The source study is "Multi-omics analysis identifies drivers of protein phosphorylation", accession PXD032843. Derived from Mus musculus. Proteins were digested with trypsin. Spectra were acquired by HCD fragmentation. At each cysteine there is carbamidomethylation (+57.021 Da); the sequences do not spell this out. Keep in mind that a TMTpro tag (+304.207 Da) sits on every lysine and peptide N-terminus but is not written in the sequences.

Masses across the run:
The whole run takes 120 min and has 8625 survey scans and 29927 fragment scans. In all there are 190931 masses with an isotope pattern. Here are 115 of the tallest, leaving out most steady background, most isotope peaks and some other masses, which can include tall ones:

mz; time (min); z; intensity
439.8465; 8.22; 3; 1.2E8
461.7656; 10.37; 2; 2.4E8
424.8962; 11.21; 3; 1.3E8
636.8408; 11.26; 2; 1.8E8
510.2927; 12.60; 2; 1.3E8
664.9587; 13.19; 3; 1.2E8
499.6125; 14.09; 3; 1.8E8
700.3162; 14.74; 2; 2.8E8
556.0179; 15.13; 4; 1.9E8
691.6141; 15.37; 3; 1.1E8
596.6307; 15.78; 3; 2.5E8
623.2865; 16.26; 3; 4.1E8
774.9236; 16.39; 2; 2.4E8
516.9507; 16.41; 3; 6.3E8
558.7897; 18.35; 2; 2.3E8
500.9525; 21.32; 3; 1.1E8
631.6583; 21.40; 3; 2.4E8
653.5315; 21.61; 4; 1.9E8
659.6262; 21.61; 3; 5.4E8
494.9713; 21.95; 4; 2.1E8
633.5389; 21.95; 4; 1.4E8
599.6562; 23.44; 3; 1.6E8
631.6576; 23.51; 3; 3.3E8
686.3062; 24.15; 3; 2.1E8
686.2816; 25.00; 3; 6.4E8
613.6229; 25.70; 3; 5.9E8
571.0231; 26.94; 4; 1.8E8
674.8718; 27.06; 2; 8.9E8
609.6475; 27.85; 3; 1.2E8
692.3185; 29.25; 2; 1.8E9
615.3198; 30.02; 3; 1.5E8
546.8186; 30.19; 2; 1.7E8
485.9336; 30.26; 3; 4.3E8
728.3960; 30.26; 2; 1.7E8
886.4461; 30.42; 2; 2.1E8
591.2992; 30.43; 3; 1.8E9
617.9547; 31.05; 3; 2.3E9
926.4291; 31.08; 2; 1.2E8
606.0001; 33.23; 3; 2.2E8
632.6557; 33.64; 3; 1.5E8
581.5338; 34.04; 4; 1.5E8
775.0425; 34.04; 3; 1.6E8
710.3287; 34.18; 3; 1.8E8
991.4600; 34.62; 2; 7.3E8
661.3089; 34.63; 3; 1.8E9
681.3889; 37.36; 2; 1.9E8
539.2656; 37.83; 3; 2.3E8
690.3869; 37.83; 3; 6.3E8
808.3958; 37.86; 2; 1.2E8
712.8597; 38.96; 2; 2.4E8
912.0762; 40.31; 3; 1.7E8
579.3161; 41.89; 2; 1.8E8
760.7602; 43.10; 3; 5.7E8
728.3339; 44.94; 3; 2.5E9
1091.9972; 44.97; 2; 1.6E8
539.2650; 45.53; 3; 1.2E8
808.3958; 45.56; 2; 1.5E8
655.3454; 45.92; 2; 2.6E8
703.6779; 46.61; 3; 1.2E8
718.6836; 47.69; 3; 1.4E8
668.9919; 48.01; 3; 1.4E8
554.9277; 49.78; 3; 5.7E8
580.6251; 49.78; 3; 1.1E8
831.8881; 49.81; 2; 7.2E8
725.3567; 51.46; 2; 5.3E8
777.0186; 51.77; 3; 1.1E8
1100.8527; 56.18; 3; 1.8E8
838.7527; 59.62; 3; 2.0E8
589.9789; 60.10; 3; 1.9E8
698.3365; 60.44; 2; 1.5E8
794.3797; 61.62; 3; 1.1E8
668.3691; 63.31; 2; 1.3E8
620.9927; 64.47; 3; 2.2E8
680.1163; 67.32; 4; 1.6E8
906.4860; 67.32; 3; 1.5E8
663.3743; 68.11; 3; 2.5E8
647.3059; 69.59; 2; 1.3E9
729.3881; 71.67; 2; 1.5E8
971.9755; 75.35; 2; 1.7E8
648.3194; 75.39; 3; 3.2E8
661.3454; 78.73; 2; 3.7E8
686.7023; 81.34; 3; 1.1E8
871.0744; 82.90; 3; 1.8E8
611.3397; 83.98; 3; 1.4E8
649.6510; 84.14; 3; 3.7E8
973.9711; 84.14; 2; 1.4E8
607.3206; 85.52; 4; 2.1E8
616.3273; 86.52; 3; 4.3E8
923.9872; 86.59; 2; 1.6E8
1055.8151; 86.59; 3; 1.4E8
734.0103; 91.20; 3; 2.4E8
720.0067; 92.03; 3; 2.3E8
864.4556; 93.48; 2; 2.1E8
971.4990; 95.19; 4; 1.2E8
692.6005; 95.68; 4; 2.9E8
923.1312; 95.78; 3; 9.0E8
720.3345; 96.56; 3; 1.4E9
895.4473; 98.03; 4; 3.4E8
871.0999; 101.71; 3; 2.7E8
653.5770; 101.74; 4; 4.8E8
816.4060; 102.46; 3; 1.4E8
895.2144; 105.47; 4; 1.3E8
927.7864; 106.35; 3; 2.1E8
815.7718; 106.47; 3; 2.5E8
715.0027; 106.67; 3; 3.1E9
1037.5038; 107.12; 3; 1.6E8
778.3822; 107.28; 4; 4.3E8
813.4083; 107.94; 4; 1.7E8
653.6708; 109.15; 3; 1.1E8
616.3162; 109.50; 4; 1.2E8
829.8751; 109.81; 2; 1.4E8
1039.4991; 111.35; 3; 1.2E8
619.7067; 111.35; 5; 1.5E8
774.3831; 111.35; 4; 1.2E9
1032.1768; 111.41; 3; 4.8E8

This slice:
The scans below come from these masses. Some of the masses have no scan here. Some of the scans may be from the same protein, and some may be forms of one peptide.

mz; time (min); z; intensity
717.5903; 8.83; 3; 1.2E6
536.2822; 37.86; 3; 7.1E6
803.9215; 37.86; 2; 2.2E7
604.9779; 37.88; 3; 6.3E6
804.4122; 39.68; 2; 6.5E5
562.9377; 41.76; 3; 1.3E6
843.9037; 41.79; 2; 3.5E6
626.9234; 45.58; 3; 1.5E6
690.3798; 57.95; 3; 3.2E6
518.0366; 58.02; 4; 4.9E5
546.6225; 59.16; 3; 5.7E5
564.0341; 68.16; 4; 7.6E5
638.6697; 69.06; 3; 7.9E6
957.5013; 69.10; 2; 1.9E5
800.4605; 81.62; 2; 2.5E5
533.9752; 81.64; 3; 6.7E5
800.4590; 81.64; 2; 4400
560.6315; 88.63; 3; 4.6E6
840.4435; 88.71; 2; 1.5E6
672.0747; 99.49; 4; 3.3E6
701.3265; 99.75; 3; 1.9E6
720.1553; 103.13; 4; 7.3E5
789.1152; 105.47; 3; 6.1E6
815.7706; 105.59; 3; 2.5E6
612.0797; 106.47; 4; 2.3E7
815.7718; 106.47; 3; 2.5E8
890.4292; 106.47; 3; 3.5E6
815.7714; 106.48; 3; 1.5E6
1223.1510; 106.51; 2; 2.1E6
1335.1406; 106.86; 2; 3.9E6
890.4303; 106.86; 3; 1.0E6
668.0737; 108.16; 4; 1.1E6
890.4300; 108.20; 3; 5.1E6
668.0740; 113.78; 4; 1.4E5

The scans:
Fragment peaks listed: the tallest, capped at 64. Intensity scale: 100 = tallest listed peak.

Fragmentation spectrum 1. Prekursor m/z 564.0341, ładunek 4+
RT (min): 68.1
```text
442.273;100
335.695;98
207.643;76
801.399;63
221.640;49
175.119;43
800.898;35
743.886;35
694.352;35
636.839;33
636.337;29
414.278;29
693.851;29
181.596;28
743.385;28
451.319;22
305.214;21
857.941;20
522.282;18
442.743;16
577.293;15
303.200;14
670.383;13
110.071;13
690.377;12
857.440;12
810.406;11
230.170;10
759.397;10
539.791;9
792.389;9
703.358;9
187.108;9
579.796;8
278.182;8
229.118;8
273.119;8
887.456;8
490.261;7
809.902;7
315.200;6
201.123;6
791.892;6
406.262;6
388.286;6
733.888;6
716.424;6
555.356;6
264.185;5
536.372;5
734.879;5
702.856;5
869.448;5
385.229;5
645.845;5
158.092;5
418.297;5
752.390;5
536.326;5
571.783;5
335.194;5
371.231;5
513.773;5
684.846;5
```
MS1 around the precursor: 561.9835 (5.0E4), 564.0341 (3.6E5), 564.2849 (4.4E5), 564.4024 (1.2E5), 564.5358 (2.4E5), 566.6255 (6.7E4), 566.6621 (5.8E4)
Fragment ions:
175.12: y1
490.26: y4
577.29: y5
690.38: y6
442.27: b1
221.64: b1^2
555.36: b2
278.18: b2^2
670.38: b3
335.70: b3^2
385.23: b4^2
442.74: b5^2
158.09: y1-NH3
273.12: y2-NH3
759.40: y7-H3PO4
887.46: y8-H3PO4
522.28: y9-H3PO4^2
579.80: y10-H3PO4^2
636.34: y11-H3PO4^2
693.85: y12-H3PO4^2
743.39: y13-H3PO4^2
800.90: y14-H3PO4^2
857.44: y15-H3PO4^2
414.28: a1
201.12: LS internal
229.12: LD internal
110.07: imm H
305.21: cleaved tag
636.84: y11-H3PO4^2+i
694.35: y12-H3PO4^2+i
743.89: y13-H3PO4^2+i
801.40: y14-H3PO4^2+i
857.94: y15-H3PO4^2+i
Call: HLDVDLDRQS(ph)LSSIDR
ID confidence: 0.99
Protein: Brefeldin A-inhibited guanine nucleotide-exchange protein 2 (Arfgef2, A2A5R2)

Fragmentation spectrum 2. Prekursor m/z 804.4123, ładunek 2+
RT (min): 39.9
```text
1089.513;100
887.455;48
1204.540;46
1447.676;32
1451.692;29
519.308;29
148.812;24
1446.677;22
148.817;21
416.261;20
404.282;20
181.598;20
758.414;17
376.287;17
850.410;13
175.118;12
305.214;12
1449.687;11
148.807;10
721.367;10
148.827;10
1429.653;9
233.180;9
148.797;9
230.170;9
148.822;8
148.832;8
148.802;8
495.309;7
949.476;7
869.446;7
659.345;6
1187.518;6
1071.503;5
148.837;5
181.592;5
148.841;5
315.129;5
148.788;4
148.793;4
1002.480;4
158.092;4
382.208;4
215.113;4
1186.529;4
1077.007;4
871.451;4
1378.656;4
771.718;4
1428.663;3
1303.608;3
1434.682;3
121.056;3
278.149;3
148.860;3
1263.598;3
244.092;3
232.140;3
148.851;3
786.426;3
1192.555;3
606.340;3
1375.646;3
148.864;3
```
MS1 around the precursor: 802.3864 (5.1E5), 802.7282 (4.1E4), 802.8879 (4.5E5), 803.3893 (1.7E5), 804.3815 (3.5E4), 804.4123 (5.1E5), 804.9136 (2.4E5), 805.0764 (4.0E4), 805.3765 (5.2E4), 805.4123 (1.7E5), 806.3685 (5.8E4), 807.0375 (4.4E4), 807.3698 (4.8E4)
Fragment ions:
175.12: y1
232.14: y2
416.26: y4
659.35: y7
758.41: y8
887.46: y9
1002.48: y10
1089.51: y11
1204.54: y12
404.28: b1
519.31: b2
606.34: b3
721.37: b4
850.41: b5
949.48: b6
1192.56: b9
1263.60: b10
158.09: y1-NH3
215.11: y2-NH3
869.45: y9-H2O
1071.50: y11-H2O
1186.53: y12-H2O
1187.52: y12-NH3
376.29: a1
244.09: GGE internal
315.13: GGEA internal
305.21: cleaved tag
Call: VN(deam)SDEVGGEALGR
ID confidence: 0.99
Protein: Hemoglobin subunit beta-1 (Hbb-b1, P02088) (or a close relative)

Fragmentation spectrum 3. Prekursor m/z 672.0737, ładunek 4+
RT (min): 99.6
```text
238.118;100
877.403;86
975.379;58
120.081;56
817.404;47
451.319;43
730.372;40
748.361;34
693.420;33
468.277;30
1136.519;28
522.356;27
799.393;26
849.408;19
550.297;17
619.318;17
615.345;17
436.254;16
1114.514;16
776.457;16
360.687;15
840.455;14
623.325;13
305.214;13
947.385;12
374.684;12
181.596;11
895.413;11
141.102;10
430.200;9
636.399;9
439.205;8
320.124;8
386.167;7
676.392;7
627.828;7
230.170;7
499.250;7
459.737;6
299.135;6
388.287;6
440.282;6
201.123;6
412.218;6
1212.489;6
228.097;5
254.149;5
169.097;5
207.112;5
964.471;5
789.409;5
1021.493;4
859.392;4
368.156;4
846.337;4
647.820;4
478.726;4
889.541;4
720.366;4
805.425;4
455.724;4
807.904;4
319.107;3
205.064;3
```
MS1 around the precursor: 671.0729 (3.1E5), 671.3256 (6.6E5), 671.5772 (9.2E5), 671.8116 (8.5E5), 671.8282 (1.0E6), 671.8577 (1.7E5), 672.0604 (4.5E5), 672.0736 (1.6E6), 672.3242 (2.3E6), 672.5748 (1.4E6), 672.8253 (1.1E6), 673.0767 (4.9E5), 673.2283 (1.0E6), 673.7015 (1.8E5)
Fragment ions:
451.32: y1
522.36: y2
636.40: y3
693.42: y4
840.46: y5
468.28: b1
615.35: b2
730.37: b3
817.40: b4
964.47: b5
1021.49: b6
1136.52: b7
676.39: y4-NH3
776.46: y5-CH4SO
412.22: y5-NH3^2
889.54: y6-CH4SO
799.39: b4-H2O
440.28: a1
789.41: a4
319.11: M(ox)GN internal
320.12: FGD internal
120.08: imm F
305.21: cleaved tag
Call: YFDSFGDLS(ph)SASAIM(ox)GNAK
ID confidence: 0.40
Not ruled out: YFDSFGDLSS(ph)ASAIM(ox)GNAK (prob. 0.30); YFDSFGDLSSAS(ph)AIM(ox)GNAK (prob. 0.30)
The doubt is over which residue is modified.
Protein: Hemoglobin subunit beta-1 (Hbb-b1, P02088) (or a close relative)

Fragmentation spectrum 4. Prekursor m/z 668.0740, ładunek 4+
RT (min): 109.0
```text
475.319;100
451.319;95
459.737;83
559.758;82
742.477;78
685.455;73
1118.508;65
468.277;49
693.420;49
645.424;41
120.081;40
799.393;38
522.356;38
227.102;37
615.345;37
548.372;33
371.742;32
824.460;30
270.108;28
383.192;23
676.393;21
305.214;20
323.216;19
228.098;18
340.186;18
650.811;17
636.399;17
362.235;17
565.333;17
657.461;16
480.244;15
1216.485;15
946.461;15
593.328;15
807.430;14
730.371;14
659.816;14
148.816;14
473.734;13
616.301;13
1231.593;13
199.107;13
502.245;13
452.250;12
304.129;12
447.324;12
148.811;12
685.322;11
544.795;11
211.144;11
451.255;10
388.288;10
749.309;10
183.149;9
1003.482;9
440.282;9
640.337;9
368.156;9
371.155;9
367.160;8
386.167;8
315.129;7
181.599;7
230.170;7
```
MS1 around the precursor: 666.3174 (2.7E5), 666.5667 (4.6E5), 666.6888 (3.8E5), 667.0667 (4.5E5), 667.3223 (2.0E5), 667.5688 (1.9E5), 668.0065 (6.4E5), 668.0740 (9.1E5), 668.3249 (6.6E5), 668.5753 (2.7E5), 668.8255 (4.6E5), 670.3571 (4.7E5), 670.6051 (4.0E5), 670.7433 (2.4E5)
Fragment ions:
451.32: y1
522.36: y2
636.40: y3
693.42: y4
824.46: y5
468.28: b1
615.35: b2
730.37: b3
1216.49: b7
676.39: y4-NH3
807.43: y5-NH3
799.39: b4-H3PO4
946.46: b5-H3PO4
1003.48: b6-H3PO4
1118.51: b7-H3PO4
1231.59: b8-H3PO4
440.28: a1
120.08: imm F
305.21: cleaved tag
Call: YFDS(ph)FGDLSSASAIMGNAK
ID confidence: 0.99
Protein: Hemoglobin subunit beta-1 (Hbb-b1, P02088) (or a close relative)

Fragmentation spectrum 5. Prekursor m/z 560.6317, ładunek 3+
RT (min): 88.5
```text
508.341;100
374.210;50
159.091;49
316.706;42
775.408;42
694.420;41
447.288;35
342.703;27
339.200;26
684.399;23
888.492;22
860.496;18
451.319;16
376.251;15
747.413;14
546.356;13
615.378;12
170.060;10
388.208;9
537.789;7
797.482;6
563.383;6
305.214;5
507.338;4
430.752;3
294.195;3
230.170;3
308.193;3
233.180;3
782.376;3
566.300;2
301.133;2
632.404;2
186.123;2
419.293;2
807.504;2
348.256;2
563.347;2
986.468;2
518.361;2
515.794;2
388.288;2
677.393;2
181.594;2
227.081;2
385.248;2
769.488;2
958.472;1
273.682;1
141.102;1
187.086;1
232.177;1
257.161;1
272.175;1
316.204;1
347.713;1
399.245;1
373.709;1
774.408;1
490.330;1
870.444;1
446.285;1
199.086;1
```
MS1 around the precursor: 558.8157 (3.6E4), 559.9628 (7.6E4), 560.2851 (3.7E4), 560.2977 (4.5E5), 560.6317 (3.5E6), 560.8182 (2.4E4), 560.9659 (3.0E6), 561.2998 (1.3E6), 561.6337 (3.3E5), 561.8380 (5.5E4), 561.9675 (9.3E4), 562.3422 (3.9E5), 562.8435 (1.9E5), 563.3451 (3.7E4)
Fragment ions:
451.32: y1
508.34: y2
694.42: y3
347.71: y3^2
807.50: y4
376.25: b1
447.29: b2
546.36: b3
986.47: b6
490.33: y2-H2O
677.39: y3-NH3
339.20: y3-NH3^2
615.38: b4-H3PO4
775.41: b5-H3PO4
888.49: b6-H3PO4
348.26: a1
419.29: a2
518.36: a3
958.47: a6
159.09: imm W
305.21: cleaved tag
Call: AAVS(ph)CLWGK
ID confidence: 0.99
Protein: Hemoglobin subunit beta-1 (Hbb-b1, P02088) (or a close relative)

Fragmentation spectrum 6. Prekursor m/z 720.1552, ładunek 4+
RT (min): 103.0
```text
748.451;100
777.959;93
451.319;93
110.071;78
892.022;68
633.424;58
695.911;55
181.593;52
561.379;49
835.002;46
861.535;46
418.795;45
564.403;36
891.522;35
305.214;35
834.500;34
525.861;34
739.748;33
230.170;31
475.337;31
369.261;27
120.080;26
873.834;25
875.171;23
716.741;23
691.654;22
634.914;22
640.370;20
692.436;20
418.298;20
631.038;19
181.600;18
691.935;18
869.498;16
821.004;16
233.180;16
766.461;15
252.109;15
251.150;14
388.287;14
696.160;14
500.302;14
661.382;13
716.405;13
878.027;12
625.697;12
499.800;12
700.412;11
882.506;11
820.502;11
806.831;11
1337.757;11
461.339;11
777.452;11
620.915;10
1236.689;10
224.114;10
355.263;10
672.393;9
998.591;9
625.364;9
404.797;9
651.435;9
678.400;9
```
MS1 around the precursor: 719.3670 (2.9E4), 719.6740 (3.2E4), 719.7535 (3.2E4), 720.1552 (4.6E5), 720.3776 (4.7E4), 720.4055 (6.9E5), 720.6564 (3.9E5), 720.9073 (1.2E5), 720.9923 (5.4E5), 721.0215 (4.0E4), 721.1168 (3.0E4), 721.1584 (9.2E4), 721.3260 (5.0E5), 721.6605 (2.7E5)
Fragment ions:
451.32: y1
564.40: y2
369.26: b1^2
418.80: b2^2
475.34: b3^2
525.86: b4^2
561.38: b5^2
634.91: b6^2
691.94: b7^2
777.96: b9^2
834.50: b10^2
891.52: b11^2
640.37: b12^3
716.41: b14^3
633.42: y3-H3PO4
748.45: y4-H3PO4
861.54: y5-H3PO4
998.59: y6-H3PO4
499.80: y6-H3PO4^2
224.11: NH-CO internal
251.15: HL internal
252.11: NH internal
110.07: imm H
120.08: imm F
305.21: cleaved tag
500.30: y6-H3PO4^2+i
692.44: b7^2+i
716.74: b14^3+i
835.00: b10^2+i
892.02: b11^2+i
Call: KVITAFNDGLNHLDS(ph)LK
ID confidence: 0.99
Protein: Hemoglobin subunit beta-1 (Hbb-b1, P02088) (or a close relative)

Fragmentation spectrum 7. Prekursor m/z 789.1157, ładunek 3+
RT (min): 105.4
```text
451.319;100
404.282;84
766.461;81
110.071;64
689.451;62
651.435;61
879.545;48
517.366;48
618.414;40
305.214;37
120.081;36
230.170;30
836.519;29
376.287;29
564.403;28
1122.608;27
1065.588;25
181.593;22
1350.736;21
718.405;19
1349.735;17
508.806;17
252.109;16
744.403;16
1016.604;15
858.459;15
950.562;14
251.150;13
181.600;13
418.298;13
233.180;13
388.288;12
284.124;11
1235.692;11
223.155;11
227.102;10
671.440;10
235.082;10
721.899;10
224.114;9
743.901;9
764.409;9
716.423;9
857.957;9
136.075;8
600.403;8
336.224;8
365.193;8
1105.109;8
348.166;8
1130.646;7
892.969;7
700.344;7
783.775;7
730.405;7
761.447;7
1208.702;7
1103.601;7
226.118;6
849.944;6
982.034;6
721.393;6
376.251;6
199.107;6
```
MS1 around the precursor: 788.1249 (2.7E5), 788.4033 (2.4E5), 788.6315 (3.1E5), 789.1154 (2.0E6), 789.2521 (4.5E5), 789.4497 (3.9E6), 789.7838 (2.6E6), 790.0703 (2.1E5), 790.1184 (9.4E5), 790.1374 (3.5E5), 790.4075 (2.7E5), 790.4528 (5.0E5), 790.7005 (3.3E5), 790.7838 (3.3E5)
Fragment ions:
451.32: y1
564.40: y2
651.44: y3
766.46: y4
879.55: y5
1016.60: y6
508.81: y6^2
1130.65: y7
404.28: b1
517.37: b2
618.41: b3
689.45: b4
836.52: b5
950.56: b6
1065.59: b7
1122.61: b8
1235.69: b9
1349.74: b10
743.90: b11^2
857.96: b13^2
600.40: b3-H2O
671.44: b4-H2O
376.29: a1
223.16: HL-CO internal
224.11: NH-CO internal
251.15: HL internal
252.11: NH internal
365.19: LNH internal
110.07: imm H
120.08: imm F
305.21: cleaved tag
744.40: b11^2+i
858.46: b13^2+i
1350.74: b10+i
Call: VITAFNDGLNHLDSLK
ID confidence: 0.99
Protein: Hemoglobin subunit beta-1 (Hbb-b1, P02088) (or a close relative)

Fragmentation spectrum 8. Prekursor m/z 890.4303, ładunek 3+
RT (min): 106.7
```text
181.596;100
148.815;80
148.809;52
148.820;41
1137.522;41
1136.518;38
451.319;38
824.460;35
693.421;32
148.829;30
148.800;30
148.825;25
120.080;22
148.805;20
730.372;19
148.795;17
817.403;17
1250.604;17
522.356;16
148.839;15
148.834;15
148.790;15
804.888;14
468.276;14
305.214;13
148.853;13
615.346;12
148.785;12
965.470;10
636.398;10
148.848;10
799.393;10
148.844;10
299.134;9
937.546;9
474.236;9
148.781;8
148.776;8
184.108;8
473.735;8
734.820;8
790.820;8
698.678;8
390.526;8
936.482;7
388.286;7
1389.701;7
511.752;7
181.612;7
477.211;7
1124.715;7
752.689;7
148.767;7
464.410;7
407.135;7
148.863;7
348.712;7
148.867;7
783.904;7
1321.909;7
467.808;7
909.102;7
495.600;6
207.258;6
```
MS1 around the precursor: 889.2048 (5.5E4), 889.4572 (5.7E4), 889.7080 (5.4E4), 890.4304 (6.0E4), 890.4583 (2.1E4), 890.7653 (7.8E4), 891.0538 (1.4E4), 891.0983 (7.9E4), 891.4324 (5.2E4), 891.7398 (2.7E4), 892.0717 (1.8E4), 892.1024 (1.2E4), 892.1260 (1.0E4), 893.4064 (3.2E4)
Fragment ions:
451.32: y1
522.36: y2
636.40: y3
693.42: y4
824.46: y5
937.55: y6
468.28: b1
615.35: b2
730.37: b3
817.40: b4
1136.52: b7
799.39: b4-H2O
120.08: imm F
305.21: cleaved tag
1137.52: b7+i
Call: YFDSFGDLS(ph)SASAIMGNAK
ID confidence: 0.35
Not ruled out: YFDSFGDLSS(ph)ASAIMGNAK (prob. 0.30); YFDSFGDLSSAS(ph)AIMGNAK (prob. 0.30)
The doubt is over which residue is modified.
Protein: Hemoglobin subunit beta-1 (Hbb-b1, P02088) (or a close relative)

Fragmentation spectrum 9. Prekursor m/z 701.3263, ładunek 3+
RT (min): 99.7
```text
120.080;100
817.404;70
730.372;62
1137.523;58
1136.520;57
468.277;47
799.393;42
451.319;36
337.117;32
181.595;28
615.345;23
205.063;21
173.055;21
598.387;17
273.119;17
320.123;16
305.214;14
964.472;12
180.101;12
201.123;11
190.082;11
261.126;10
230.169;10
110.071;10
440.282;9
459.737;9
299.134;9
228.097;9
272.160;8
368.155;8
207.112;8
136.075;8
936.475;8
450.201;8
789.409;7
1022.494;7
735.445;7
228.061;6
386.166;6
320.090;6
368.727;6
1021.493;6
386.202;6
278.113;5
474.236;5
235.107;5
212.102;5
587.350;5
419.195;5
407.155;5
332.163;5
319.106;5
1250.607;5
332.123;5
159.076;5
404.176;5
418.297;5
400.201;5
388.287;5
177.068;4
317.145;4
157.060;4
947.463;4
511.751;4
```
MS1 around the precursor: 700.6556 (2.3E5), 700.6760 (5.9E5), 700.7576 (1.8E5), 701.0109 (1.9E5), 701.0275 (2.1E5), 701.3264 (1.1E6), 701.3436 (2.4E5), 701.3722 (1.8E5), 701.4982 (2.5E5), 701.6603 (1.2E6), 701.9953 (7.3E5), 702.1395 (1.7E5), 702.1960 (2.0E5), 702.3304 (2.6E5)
Relative to scan 4, this peptide measures about 567.31 Da lighter. The peaks in common include scan 4's b1, b2 and b3.
Fragment ions:
190.08: y2
337.12: y3
450.20: y4
468.28: b1
615.35: b2
730.37: b3
817.40: b4
964.47: b5
1021.49: b6
1136.52: b7
173.06: y2-NH3
273.12: y3-CH4SO
319.11: y3-H2O
320.09: y3-NH3
386.20: y4-CH4SO
799.39: b4-H2O
440.28: a1
587.35: a2
789.41: a4
936.48: a5
159.08: SA internal
177.07: M(ox)G-CO internal
201.12: LS internal
205.06: M(ox)G internal
207.11: SF-CO internal
235.11: SF internal
261.13: IM(ox) internal
272.16: SAI internal
317.15: SASA internal
320.12: FGD internal
332.16: AIM(ox) internal
407.16: DSFG internal
419.20: SAIM(ox) internal
120.08: imm F
136.08: imm Y
305.21: cleaved tag
1022.49: b6+i
1137.52: b7+i
Call: YFDSFGDLSSASAIM(ox)GN
ID confidence: 0.99
Protein: Hemoglobin subunit beta-1 (Hbb-b1, P02088) (or a close relative)

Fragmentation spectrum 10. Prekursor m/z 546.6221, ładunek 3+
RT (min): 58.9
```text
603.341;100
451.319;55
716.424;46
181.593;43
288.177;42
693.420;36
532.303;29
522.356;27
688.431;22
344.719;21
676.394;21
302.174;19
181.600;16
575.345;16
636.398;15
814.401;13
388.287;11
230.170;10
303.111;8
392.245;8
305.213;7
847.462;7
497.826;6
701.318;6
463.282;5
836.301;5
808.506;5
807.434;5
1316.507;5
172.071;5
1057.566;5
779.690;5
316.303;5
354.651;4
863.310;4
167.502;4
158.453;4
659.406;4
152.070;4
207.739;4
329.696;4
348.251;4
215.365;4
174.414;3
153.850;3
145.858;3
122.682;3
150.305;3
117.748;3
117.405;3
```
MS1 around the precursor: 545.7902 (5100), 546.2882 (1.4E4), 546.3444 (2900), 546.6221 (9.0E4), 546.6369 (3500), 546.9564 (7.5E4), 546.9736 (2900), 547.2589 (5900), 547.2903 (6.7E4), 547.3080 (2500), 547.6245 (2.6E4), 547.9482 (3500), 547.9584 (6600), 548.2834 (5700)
Relative to scan 4, this peptide measures about 1031.42 Da lighter. The peaks in common include scan 4's y1, y2, y3 and y4.
Fragment ions:
451.32: y1
522.36: y2
636.40: y3
693.42: y4
392.25: b1
463.28: b2
701.32: b4
814.40: b5
676.39: y4-NH3
807.43: y5-NH3
532.30: b3-H3PO4
603.34: b4-H3PO4
716.42: b5-H3PO4
847.46: b6-H3PO4
172.07: GN internal
303.11: MGN internal
305.21: cleaved tag
Call: SAS(ph)AIMGNAK
ID confidence: 0.99
Protein: Hemoglobin subunit beta-1 (Hbb-b1, P02088) (or a close relative)

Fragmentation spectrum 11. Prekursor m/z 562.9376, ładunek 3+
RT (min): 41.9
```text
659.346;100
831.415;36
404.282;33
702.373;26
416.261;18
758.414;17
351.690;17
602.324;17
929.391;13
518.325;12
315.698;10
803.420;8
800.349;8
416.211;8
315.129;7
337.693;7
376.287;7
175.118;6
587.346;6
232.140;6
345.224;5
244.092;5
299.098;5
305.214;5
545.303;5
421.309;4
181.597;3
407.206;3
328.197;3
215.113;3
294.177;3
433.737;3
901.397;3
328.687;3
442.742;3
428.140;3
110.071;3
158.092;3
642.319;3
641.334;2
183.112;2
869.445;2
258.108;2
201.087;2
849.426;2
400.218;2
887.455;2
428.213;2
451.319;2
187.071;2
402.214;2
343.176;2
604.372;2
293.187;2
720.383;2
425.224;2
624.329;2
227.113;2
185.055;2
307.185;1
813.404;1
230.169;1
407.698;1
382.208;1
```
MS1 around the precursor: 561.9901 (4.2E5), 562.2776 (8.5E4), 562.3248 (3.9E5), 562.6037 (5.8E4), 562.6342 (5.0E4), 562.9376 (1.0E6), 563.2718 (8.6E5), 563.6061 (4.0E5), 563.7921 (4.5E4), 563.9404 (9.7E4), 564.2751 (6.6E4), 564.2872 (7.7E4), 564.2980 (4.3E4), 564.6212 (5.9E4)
Compared with scan 2, this peptide measures about 78.98 Da heavier. The peaks in common include that scan's b1, y1, y2, y4, y7, y8 and y9. Moved by the same mass: scan 2's b4 to 800.35, b5 to 929.39.
Fragment ions:
175.12: y1
232.14: y2
345.22: y3
416.26: y4
545.30: y5
602.32: y6
659.35: y7
758.41: y8
887.46: y9
404.28: b1
518.33: b2
800.35: b4
929.39: b5
158.09: y1-NH3
215.11: y2-NH3
328.20: y3-NH3
641.33: y7-H2O
642.32: y7-NH3
869.45: y9-H2O
587.35: b3-H3PO4
702.37: b4-H3PO4
831.42: b5-H3PO4
376.29: a1
901.40: a5
187.07: GE internal
201.09: EA internal
244.09: GGE internal
258.11: GEA internal
315.13: GGEA internal
305.21: cleaved tag
Call: VNS(ph)DEVGGEALGR
ID confidence: 0.99
Protein: Hemoglobin subunit beta-1 (Hbb-b1, P02088) (or a close relative)

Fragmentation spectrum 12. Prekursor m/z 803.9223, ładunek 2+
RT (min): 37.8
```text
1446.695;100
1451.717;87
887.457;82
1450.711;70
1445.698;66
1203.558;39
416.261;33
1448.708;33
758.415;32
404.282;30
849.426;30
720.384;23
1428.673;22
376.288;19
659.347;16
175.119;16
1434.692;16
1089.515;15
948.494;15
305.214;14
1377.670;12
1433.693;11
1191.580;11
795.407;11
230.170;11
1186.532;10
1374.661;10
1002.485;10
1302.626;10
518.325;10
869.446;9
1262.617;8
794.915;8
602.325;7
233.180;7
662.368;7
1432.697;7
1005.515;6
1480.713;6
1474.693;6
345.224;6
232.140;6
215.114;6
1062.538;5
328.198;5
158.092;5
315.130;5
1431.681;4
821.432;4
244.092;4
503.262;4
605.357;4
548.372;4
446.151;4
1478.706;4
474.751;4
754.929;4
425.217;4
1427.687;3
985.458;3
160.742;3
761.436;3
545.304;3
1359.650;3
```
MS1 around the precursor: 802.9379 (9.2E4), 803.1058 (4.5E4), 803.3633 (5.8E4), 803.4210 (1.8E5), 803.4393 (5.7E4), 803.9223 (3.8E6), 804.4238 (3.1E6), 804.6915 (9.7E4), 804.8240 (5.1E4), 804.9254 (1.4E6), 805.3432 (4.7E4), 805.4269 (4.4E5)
Compared with scan 2, this peptide measures about 0.98 Da lighter. Recurring here: that scan's y1, y2, y4, y7, y8, y9, y10 and y11. Shifted by that mass: scan 2's b2 to 518.33, b3 to 605.36, b4 to 720.38, b5 to 849.43, b6 to 948.49.
Fragment ions:
175.12: y1
232.14: y2
345.22: y3
416.26: y4
545.30: y5
602.33: y6
659.35: y7
758.42: y8
887.46: y9
1002.49: y10
1089.52: y11
1203.56: y12
404.28: b1
518.33: b2
605.36: b3
720.38: b4
849.43: b5
948.49: b6
1005.52: b7
1062.54: b8
1191.58: b9
1262.62: b10
158.09: y1-NH3
215.11: y2-NH3
328.20: y3-NH3
869.45: y9-H2O
985.46: y10-NH3
1186.53: y12-NH3
376.29: a1
821.43: a5
794.92: parent-H2O^2
795.41: parent-NH3^2
244.09: GGE internal
315.13: GGEA internal
446.15: NSDE internal
305.21: cleaved tag
Call: VNSDEVGGEALGR
ID confidence: 0.99
Protein: Hemoglobin subunit beta-1 (Hbb-b1, P02088) (or a close relative)

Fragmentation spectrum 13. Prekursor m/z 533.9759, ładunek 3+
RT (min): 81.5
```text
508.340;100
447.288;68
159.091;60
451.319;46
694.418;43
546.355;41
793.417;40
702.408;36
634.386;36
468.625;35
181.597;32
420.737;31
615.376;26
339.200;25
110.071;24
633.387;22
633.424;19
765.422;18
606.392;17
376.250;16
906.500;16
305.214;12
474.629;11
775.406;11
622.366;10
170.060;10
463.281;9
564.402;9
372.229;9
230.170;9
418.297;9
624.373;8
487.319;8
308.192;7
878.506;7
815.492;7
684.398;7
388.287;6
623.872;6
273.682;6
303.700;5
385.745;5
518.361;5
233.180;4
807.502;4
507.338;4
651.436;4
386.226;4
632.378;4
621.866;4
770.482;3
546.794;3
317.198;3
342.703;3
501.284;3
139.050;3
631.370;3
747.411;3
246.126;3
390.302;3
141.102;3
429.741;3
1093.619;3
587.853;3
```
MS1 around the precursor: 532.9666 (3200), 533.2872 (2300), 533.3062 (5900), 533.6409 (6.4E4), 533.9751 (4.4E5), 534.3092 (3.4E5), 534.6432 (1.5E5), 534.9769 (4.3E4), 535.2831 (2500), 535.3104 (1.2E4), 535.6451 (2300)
Against scan 5, this peptide measures about 79.97 Da lighter. The peaks in common include that scan's b1, b2, b3, y1, y2, y3 and y4. Moved by the same mass: scan 5's b6 to 906.50.
Fragment ions:
451.32: y1
508.34: y2
694.42: y3
807.50: y4
376.25: b1
447.29: b2
546.36: b3
633.39: b4
793.42: b5
906.50: b6
339.20: y3-NH3^2
615.38: b4-H2O
775.41: b5-H2O
518.36: a3
765.42: a5
878.51: a6
159.09: imm W
305.21: cleaved tag
Call: AAVSCLWGK
ID confidence: 0.99
Protein: Hemoglobin subunit beta-1 (Hbb-b1, P02088) (or a close relative)

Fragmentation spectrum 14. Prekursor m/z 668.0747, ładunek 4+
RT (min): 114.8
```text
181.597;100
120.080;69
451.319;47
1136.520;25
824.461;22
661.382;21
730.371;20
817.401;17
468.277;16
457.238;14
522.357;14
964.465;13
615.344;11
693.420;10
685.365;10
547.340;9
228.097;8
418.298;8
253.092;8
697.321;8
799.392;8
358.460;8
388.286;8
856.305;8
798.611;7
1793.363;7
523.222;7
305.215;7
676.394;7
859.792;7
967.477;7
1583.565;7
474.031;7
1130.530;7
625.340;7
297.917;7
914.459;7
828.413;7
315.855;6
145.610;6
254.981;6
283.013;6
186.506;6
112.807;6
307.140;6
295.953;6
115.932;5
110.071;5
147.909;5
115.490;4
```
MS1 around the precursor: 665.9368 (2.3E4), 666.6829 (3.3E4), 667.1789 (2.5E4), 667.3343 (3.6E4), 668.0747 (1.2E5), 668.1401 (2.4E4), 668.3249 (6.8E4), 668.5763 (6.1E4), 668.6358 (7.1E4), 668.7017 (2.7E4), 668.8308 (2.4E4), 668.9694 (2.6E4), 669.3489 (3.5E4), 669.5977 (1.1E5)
Fragment ions:
451.32: y1
522.36: y2
693.42: y4
824.46: y5
468.28: b1
615.34: b2
730.37: b3
817.40: b4
964.47: b5
1136.52: b7
676.39: y4-NH3
799.39: b4-H2O
120.08: imm F
305.22: cleaved tag
Call: YFDSFGDLS(ph)SASAIMGNAK
ID confidence: 0.35
Not ruled out: YFDSFGDLSS(ph)ASAIMGNAK (prob. 0.35); YFDSFGDLSSAS(ph)AIMGNAK (prob. 0.30)
The doubt is over which residue is modified.
Protein: Hemoglobin subunit beta-1 (Hbb-b1, P02088) (or a close relative)

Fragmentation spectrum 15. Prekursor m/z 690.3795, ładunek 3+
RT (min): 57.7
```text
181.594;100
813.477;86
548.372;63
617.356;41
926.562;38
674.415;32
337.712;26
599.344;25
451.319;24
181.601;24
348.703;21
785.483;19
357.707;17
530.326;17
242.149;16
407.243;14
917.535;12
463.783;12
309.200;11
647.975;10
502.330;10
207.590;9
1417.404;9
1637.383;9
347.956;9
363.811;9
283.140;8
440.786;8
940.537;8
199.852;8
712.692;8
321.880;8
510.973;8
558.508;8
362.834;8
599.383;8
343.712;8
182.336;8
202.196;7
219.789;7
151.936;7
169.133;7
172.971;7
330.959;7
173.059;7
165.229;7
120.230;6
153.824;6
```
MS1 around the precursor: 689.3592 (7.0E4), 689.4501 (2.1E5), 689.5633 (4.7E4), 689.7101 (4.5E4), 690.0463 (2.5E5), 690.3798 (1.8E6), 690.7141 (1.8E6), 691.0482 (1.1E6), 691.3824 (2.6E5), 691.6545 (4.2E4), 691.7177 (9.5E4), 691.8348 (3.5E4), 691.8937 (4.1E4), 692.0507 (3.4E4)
Fragment ions:
451.32: y1
548.37: y2
530.33: b2
617.36: b3
813.48: b5
926.56: b6
309.20: y3-H3PO4^2
674.42: y4-H3PO4
337.71: y4-H3PO4^2
917.54: y7-H3PO4
599.34: b3-H2O
502.33: a2
785.48: a5
242.15: IQ internal
Call: PQSPVIQATAGS(ph)PK
ID confidence: 0.99
Protein: Brefeldin A-inhibited guanine nucleotide-exchange protein 2 (Arfgef2, A2A5R2)

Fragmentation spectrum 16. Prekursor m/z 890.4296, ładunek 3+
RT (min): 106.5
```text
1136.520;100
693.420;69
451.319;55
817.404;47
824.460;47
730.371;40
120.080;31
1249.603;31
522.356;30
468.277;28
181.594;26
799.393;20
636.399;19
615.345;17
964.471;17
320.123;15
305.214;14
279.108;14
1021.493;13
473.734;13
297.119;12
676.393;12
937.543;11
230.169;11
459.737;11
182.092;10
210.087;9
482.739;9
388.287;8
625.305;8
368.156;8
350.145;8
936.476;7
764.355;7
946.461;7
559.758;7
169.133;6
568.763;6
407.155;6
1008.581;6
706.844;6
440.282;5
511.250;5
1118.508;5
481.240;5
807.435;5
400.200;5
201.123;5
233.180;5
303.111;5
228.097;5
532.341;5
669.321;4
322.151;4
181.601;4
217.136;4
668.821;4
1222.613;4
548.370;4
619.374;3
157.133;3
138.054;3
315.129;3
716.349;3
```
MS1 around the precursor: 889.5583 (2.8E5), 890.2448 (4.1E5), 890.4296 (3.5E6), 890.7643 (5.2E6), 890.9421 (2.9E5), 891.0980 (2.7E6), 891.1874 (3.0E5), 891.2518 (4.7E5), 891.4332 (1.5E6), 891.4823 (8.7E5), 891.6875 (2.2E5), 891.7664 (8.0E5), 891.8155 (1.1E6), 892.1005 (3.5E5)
Fragment ions:
451.32: y1
522.36: y2
636.40: y3
693.42: y4
824.46: y5
937.54: y6
1008.58: y7
468.28: b1
615.35: b2
730.37: b3
817.40: b4
964.47: b5
1021.49: b6
1136.52: b7
1249.60: b8
619.37: y3-NH3
676.39: y4-NH3
807.44: y5-NH3
799.39: b4-H2O
946.46: b5-H2O
1118.51: b7-H2O
440.28: a1
936.48: a5
201.12: LS internal
303.11: MGN internal
320.12: FGD internal
407.16: DSFG internal
120.08: imm F
305.21: cleaved tag
Call: YFDSFGDLSSAS(ph)AIMGNAK
ID confidence: 0.50
Not ruled out: YFDSFGDLSS(ph)ASAIMGNAK (prob. 0.45); YFDSFGDLS(ph)SASAIMGNAK (prob. 0.05)
The doubt is over which residue is modified.
Protein: Hemoglobin subunit beta-1 (Hbb-b1, P02088) (or a close relative)

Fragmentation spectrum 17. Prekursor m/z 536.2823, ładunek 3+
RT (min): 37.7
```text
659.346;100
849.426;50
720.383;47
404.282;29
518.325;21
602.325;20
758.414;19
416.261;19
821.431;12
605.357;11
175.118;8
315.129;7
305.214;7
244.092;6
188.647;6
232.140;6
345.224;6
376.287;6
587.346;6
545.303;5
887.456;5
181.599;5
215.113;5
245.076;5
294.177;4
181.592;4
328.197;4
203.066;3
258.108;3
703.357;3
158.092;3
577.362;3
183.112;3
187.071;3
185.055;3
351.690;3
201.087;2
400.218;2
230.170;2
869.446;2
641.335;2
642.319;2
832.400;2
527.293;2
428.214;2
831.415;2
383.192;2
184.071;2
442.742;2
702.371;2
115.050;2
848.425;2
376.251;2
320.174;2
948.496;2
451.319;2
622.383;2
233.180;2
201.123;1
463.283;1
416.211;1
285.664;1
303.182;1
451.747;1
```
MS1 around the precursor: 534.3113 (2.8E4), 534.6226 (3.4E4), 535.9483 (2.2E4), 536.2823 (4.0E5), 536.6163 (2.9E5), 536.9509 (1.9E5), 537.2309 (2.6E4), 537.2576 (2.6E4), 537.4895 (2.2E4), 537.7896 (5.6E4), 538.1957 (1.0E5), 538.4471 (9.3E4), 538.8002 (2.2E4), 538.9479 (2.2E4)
Same neutral mass as scan 12, at another charge and at about the same time. Recurring here: scan 12's y2, y3, y4, y5, y6, y7, y8 and y9.
Fragment ions:
175.12: y1
232.14: y2
345.22: y3
416.26: y4
545.30: y5
602.33: y6
659.35: y7
758.41: y8
887.46: y9
404.28: b1
518.33: b2
605.36: b3
720.38: b4
849.43: b5
948.50: b6
158.09: y1-NH3
215.11: y2-NH3
328.20: y3-NH3
527.29: y5-H2O
641.34: y7-H2O
642.32: y7-NH3
869.45: y9-H2O
587.35: b3-H2O
702.37: b4-H2O
703.36: b4-NH3
831.42: b5-H2O
832.40: b5-NH3
376.29: a1
577.36: a3
821.43: a5
115.05: GG internal
185.06: SD-H2O internal
187.07: GE internal
201.09: EA internal
203.07: SD internal
244.09: GGE internal
245.08: DE internal
258.11: GEA internal
315.13: GGEA internal
305.21: cleaved tag
Call: VNSDEVGGEALGR
ID confidence: 0.99
Protein: Hemoglobin subunit beta-1 (Hbb-b1, P02088) (or a close relative)

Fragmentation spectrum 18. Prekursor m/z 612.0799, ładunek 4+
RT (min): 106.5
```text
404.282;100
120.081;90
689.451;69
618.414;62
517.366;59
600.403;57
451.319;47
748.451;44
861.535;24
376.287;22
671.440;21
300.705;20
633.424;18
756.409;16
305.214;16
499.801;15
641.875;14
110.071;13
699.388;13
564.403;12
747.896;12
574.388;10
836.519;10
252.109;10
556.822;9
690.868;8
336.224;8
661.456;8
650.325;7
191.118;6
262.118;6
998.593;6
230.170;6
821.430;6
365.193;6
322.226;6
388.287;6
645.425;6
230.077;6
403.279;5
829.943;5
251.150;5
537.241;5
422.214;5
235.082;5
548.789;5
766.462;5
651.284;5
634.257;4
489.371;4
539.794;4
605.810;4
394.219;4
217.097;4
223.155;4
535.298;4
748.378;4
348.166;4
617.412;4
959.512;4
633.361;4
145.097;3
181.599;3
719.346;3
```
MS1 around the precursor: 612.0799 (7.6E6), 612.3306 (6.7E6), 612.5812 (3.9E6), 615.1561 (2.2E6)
Compared with scan 7, the neutral mass is about 79.97 Da heavier. The peaks in common include scan 7's b1, b2, b3, b4, b5, y1 and y2. Shifted by that mass, divided by the ion's charge: that scan's y5 to 959.51, y6^2 to 548.79.
Fragment ions:
451.32: y1
564.40: y2
959.51: y5
548.79: y6^2
605.81: y7^2
690.87: y9^2
748.38: y10^2
404.28: b1
517.37: b2
618.41: b3
689.45: b4
836.52: b5
633.42: y3-H3PO4
748.45: y4-H3PO4
861.54: y5-H3PO4
998.59: y6-H3PO4
499.80: y6-H3PO4^2
556.82: y7-H3PO4^2
641.88: y9-H3PO4^2
699.39: y10-H3PO4^2
756.41: y11-H3PO4^2
829.94: y12-H3PO4^2
600.40: b3-H2O
671.44: b4-H2O
376.29: a1
489.37: a2
661.46: a4
223.16: HL-CO internal
230.08: ND internal
251.15: HL internal
252.11: NH internal
262.12: FN internal
365.19: LNH internal
422.21: GLNH internal
110.07: imm H
120.08: imm F
305.21: cleaved tag
Call: VITAFNDGLNHLDS(ph)LK
ID confidence: 0.99
Protein: Hemoglobin subunit beta-1 (Hbb-b1, P02088) (or a close relative)

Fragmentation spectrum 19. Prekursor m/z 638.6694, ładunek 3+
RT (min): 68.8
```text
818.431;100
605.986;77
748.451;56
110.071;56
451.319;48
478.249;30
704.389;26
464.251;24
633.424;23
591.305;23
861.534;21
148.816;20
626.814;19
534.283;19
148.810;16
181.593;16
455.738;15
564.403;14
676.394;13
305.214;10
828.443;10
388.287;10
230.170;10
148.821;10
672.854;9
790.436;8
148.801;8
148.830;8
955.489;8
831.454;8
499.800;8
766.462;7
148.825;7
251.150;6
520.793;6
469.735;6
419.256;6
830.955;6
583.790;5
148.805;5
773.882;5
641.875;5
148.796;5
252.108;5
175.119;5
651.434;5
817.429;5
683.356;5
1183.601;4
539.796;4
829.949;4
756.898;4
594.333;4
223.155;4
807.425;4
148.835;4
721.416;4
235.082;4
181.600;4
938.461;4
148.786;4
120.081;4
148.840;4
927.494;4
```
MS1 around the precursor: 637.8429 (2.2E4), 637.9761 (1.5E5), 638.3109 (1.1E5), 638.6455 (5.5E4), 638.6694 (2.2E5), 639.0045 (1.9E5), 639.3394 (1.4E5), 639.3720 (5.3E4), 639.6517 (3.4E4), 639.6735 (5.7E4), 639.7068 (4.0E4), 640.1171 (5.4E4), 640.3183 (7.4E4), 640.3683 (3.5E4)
Fragment ions:
451.32: y1
564.40: y2
419.26: b1
534.28: b2
591.31: b3
704.39: b4
818.43: b5
955.49: b6
478.25: b6^2
1183.60: b8
633.42: y3-H3PO4
748.45: y4-H3PO4
861.53: y5-H3PO4
499.80: y6-H3PO4^2
641.88: y9-H3PO4^2
938.46: b6-NH3
469.74: b6-NH3^2
583.79: b8-NH3^2
626.81: b9-H3PO4^2
683.36: b10-H3PO4^2
676.39: a4
790.44: a5
927.49: a6
223.16: HL-CO internal
251.15: HL internal
252.11: NH internal
110.07: imm H
305.21: cleaved tag
Call: NDGLNHLDS(ph)LK
ID confidence: 0.99
Protein: Hemoglobin subunit beta-1 (Hbb-b1, P02088) (or a close relative)

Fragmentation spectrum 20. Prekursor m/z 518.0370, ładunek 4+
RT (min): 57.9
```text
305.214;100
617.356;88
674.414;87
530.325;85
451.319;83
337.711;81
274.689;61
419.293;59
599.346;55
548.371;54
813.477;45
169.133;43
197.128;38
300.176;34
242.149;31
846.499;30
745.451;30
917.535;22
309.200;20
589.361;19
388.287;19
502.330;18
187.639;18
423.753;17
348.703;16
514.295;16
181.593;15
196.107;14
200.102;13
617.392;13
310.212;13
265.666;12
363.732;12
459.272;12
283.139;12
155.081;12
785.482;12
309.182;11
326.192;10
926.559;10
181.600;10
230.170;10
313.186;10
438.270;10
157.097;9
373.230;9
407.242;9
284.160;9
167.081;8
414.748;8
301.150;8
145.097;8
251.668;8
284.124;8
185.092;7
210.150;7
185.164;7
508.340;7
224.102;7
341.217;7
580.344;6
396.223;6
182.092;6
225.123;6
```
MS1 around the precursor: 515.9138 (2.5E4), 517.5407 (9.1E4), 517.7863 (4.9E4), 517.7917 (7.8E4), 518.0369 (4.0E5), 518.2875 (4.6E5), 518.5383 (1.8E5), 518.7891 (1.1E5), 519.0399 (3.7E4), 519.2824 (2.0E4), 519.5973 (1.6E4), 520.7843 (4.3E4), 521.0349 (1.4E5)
Same neutral mass as scan 15, in a different charge state and at about the same time. Recurring here: scan 15's b2, b3, b5, b6, y1 and y2.
Fragment ions:
451.32: y1
548.37: y2
274.69: y2^2
530.33: b2
617.36: b3
813.48: b5
926.56: b6
617.39: y3-H3PO4
309.20: y3-H3PO4^2
674.41: y4-H3PO4
337.71: y4-H3PO4^2
745.45: y5-H3PO4
373.23: y5-H3PO4^2
846.50: y6-H3PO4
423.75: y6-H3PO4^2
917.54: y7-H3PO4
459.27: y7-H3PO4^2
599.35: b3-H2O
502.33: a2
589.36: a3
785.48: a5
157.10: SP-CO internal
167.08: SP-H2O internal
169.13: PV-CO internal
185.09: SP internal
197.13: PV internal
200.10: QA internal
242.15: IQ internal
283.14: QAT-H2O internal
284.16: SPV internal
301.15: QAT internal
310.21: PVI internal
313.19: IQA internal
341.22: VIQ internal
438.27: PVIQ internal
305.21: cleaved tag
Call: PQSPVIQATAGS(ph)PK
ID confidence: 0.99
Protein: Brefeldin A-inhibited guanine nucleotide-exchange protein 2 (Arfgef2, A2A5R2)

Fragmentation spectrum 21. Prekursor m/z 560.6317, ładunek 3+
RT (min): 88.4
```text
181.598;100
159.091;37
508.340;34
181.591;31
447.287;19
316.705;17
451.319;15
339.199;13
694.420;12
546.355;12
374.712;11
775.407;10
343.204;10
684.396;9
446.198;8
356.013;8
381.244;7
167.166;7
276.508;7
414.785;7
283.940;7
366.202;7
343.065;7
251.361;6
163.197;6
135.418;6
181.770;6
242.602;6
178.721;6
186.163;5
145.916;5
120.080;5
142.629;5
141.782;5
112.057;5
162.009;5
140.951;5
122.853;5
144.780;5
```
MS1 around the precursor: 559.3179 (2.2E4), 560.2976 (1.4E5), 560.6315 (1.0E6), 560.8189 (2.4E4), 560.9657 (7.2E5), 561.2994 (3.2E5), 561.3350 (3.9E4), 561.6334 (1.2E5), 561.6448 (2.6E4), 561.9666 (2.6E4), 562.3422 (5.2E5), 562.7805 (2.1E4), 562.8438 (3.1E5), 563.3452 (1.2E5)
Same precursor as scan 5 and at about the same time. The peaks in common include scan 5's b2, b3, y1, y2 and y3.
Fragment ions:
451.32: y1
508.34: y2
694.42: y3
447.29: b2
546.36: b3
339.20: y3-NH3^2
775.41: b5-H3PO4
159.09: imm W
Call: AAVS(ph)CLWGK
ID confidence: 0.99
Protein: Hemoglobin subunit beta-1 (Hbb-b1, P02088) (or a close relative)

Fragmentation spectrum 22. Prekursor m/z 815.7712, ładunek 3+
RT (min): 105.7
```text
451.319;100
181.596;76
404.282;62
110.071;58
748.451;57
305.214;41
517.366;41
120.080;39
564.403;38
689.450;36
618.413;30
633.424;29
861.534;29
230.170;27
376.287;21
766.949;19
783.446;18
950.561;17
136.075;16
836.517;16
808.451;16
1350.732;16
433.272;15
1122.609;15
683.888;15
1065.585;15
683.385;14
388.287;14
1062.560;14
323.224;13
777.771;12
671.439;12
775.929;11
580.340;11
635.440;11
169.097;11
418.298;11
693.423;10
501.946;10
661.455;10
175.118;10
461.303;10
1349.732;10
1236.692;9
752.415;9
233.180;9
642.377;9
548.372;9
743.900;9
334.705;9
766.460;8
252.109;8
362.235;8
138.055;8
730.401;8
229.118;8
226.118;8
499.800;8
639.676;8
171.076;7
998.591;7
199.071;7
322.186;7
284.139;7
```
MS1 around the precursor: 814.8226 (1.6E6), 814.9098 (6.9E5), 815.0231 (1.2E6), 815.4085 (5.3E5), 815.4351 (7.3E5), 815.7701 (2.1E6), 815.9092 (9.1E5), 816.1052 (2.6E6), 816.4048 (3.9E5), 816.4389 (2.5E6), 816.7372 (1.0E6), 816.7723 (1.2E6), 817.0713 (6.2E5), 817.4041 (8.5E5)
The same neutral mass as scan 18, in a different charge state. Recurring here: scan 18's b1, b2, b3, b4, b5, y1 and y2.
Fragment ions:
451.32: y1
564.40: y2
404.28: b1
517.37: b2
618.41: b3
689.45: b4
836.52: b5
950.56: b6
1065.59: b7
1122.61: b8
1349.73: b10
743.90: b11^2
633.42: y3-H3PO4
748.45: y4-H3PO4
861.53: y5-H3PO4
998.59: y6-H3PO4
499.80: y6-H3PO4^2
671.44: b4-H2O
376.29: a1
661.46: a4
229.12: LD internal
252.11: NH internal
110.07: imm H
120.08: imm F
305.21: cleaved tag
1350.73: b10+i
Call: VITAFNDGLNHLDS(ph)LK
ID confidence: 0.99
Protein: Hemoglobin subunit beta-1 (Hbb-b1, P02088) (or a close relative)

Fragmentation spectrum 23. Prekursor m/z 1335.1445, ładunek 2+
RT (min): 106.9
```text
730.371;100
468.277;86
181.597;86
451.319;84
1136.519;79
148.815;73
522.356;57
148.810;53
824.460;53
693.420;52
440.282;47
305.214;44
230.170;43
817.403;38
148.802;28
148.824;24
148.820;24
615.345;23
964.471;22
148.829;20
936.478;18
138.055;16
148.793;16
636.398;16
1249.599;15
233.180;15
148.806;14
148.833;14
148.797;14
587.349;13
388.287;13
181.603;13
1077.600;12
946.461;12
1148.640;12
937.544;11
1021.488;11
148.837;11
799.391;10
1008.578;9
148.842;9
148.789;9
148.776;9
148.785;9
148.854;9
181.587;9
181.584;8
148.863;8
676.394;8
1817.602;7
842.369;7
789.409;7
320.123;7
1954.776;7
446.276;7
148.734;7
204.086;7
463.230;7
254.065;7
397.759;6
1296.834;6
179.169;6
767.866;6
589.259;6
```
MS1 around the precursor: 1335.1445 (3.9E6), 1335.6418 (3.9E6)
The same neutral mass as scan 4, at another charge, but 2 min earlier. A modification may sit on another residue here, which would move the fragments between the two sites. The peaks in common include that scan's b1, b2, b3, y1, y2, y3, y4 and y5.
Fragment ions:
451.32: y1
522.36: y2
636.40: y3
693.42: y4
824.46: y5
937.54: y6
1008.58: y7
468.28: b1
615.35: b2
730.37: b3
817.40: b4
964.47: b5
1021.49: b6
1136.52: b7
1249.60: b8
676.39: y4-NH3
1077.60: y8-H3PO4
1148.64: y9-H3PO4
799.39: b4-H2O
946.46: b5-H2O
440.28: a1
587.35: a2
789.41: a4
936.48: a5
320.12: FGD internal
305.21: cleaved tag
Call: YFDSFGDLSSAS(ph)AIMGNAK
ID confidence: 0.95
Protein: Hemoglobin subunit beta-1 (Hbb-b1, P02088) (or a close relative)

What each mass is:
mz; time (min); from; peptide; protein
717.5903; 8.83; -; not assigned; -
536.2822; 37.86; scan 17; VNSDEVGGEALGR; Hbb-b1 (or a close relative)
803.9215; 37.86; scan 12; VNSDEVGGEALGR; Hbb-b1 (or a close relative)
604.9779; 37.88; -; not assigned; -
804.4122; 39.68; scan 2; VN(deam)SDEVGGEALGR; Hbb-b1 (or a close relative)
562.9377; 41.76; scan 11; VNS(ph)DEVGGEALGR; Hbb-b1 (or a close relative)
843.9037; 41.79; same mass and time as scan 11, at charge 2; VNS(ph)DEVGGEALGR; Hbb-b1 (or a close relative)
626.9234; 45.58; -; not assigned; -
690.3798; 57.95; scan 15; PQSPVIQATAGS(ph)PK; Arfgef2
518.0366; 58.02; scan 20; PQSPVIQATAGS(ph)PK; Arfgef2
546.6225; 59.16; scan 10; SAS(ph)AIMGNAK; Hbb-b1 (or a close relative)
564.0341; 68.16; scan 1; HLDVDLDRQS(ph)LSSIDR; Arfgef2
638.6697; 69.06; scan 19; NDGLNHLDS(ph)LK; Hbb-b1 (or a close relative)
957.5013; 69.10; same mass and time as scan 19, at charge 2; NDGLNHLDS(ph)LK; Hbb-b1 (or a close relative)
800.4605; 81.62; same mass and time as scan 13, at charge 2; AAVSCLWGK; Hbb-b1 (or a close relative)
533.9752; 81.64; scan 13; AAVSCLWGK; Hbb-b1 (or a close relative)
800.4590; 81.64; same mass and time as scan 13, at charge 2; AAVSCLWGK; Hbb-b1 (or a close relative)
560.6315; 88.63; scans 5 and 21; AAVS(ph)CLWGK; Hbb-b1 (or a close relative)
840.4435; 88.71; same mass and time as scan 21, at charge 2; AAVS(ph)CLWGK; Hbb-b1 (or a close relative)
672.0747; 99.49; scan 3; YFDSFGDLS(ph)SASAIM(ox)GNAK (site uncertain); Hbb-b1 (or a close relative)
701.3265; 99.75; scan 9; YFDSFGDLSSASAIM(ox)GN; Hbb-b1 (or a close relative)
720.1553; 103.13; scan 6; KVITAFNDGLNHLDS(ph)LK; Hbb-b1 (or a close relative)
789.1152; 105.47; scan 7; VITAFNDGLNHLDSLK; Hbb-b1 (or a close relative)
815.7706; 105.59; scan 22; VITAFNDGLNHLDS(ph)LK; Hbb-b1 (or a close relative)
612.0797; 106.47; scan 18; VITAFNDGLNHLDS(ph)LK; Hbb-b1 (or a close relative)
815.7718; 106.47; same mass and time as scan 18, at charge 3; VITAFNDGLNHLDS(ph)LK; Hbb-b1 (or a close relative)
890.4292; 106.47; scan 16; YFDSFGDLSSAS(ph)AIMGNAK (site uncertain); Hbb-b1 (or a close relative)
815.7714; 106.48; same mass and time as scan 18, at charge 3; VITAFNDGLNHLDS(ph)LK; Hbb-b1 (or a close relative)
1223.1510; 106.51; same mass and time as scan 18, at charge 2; VITAFNDGLNHLDS(ph)LK; Hbb-b1 (or a close relative)
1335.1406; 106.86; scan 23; YFDSFGDLSSAS(ph)AIMGNAK; Hbb-b1 (or a close relative)
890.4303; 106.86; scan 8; YFDSFGDLS(ph)SASAIMGNAK (site uncertain); Hbb-b1 (or a close relative)
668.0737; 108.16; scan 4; YFDS(ph)FGDLSSASAIMGNAK; Hbb-b1 (or a close relative)
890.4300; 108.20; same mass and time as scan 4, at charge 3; YFDS(ph)FGDLSSASAIMGNAK; Hbb-b1 (or a close relative)
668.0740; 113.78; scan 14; YFDSFGDLS(ph)SASAIMGNAK (site uncertain); Hbb-b1 (or a close relative)

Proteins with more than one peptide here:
- Scans 1, 15 and 20: 2 peptides of Brefeldin A-inhibited guanine nucleotide-exchange protein 2 (Arfgef2, A2A5R2). These scans cover residues 216-229 and 1509-1524 of its 1792 residues.
- Scans 2, 3, 4, 5, 6, 7, 8, 9, 10, 11, 12, 13, 14, 16, 17, 18, 19, 21, 22 and 23: 8 peptides of Hemoglobin subunit beta-1 (Hbb-b1, P02088). These scans cover residues 10-31, 42-60 and 67-83 of its 147 residues. 1 of the peptides could also come from a close relative.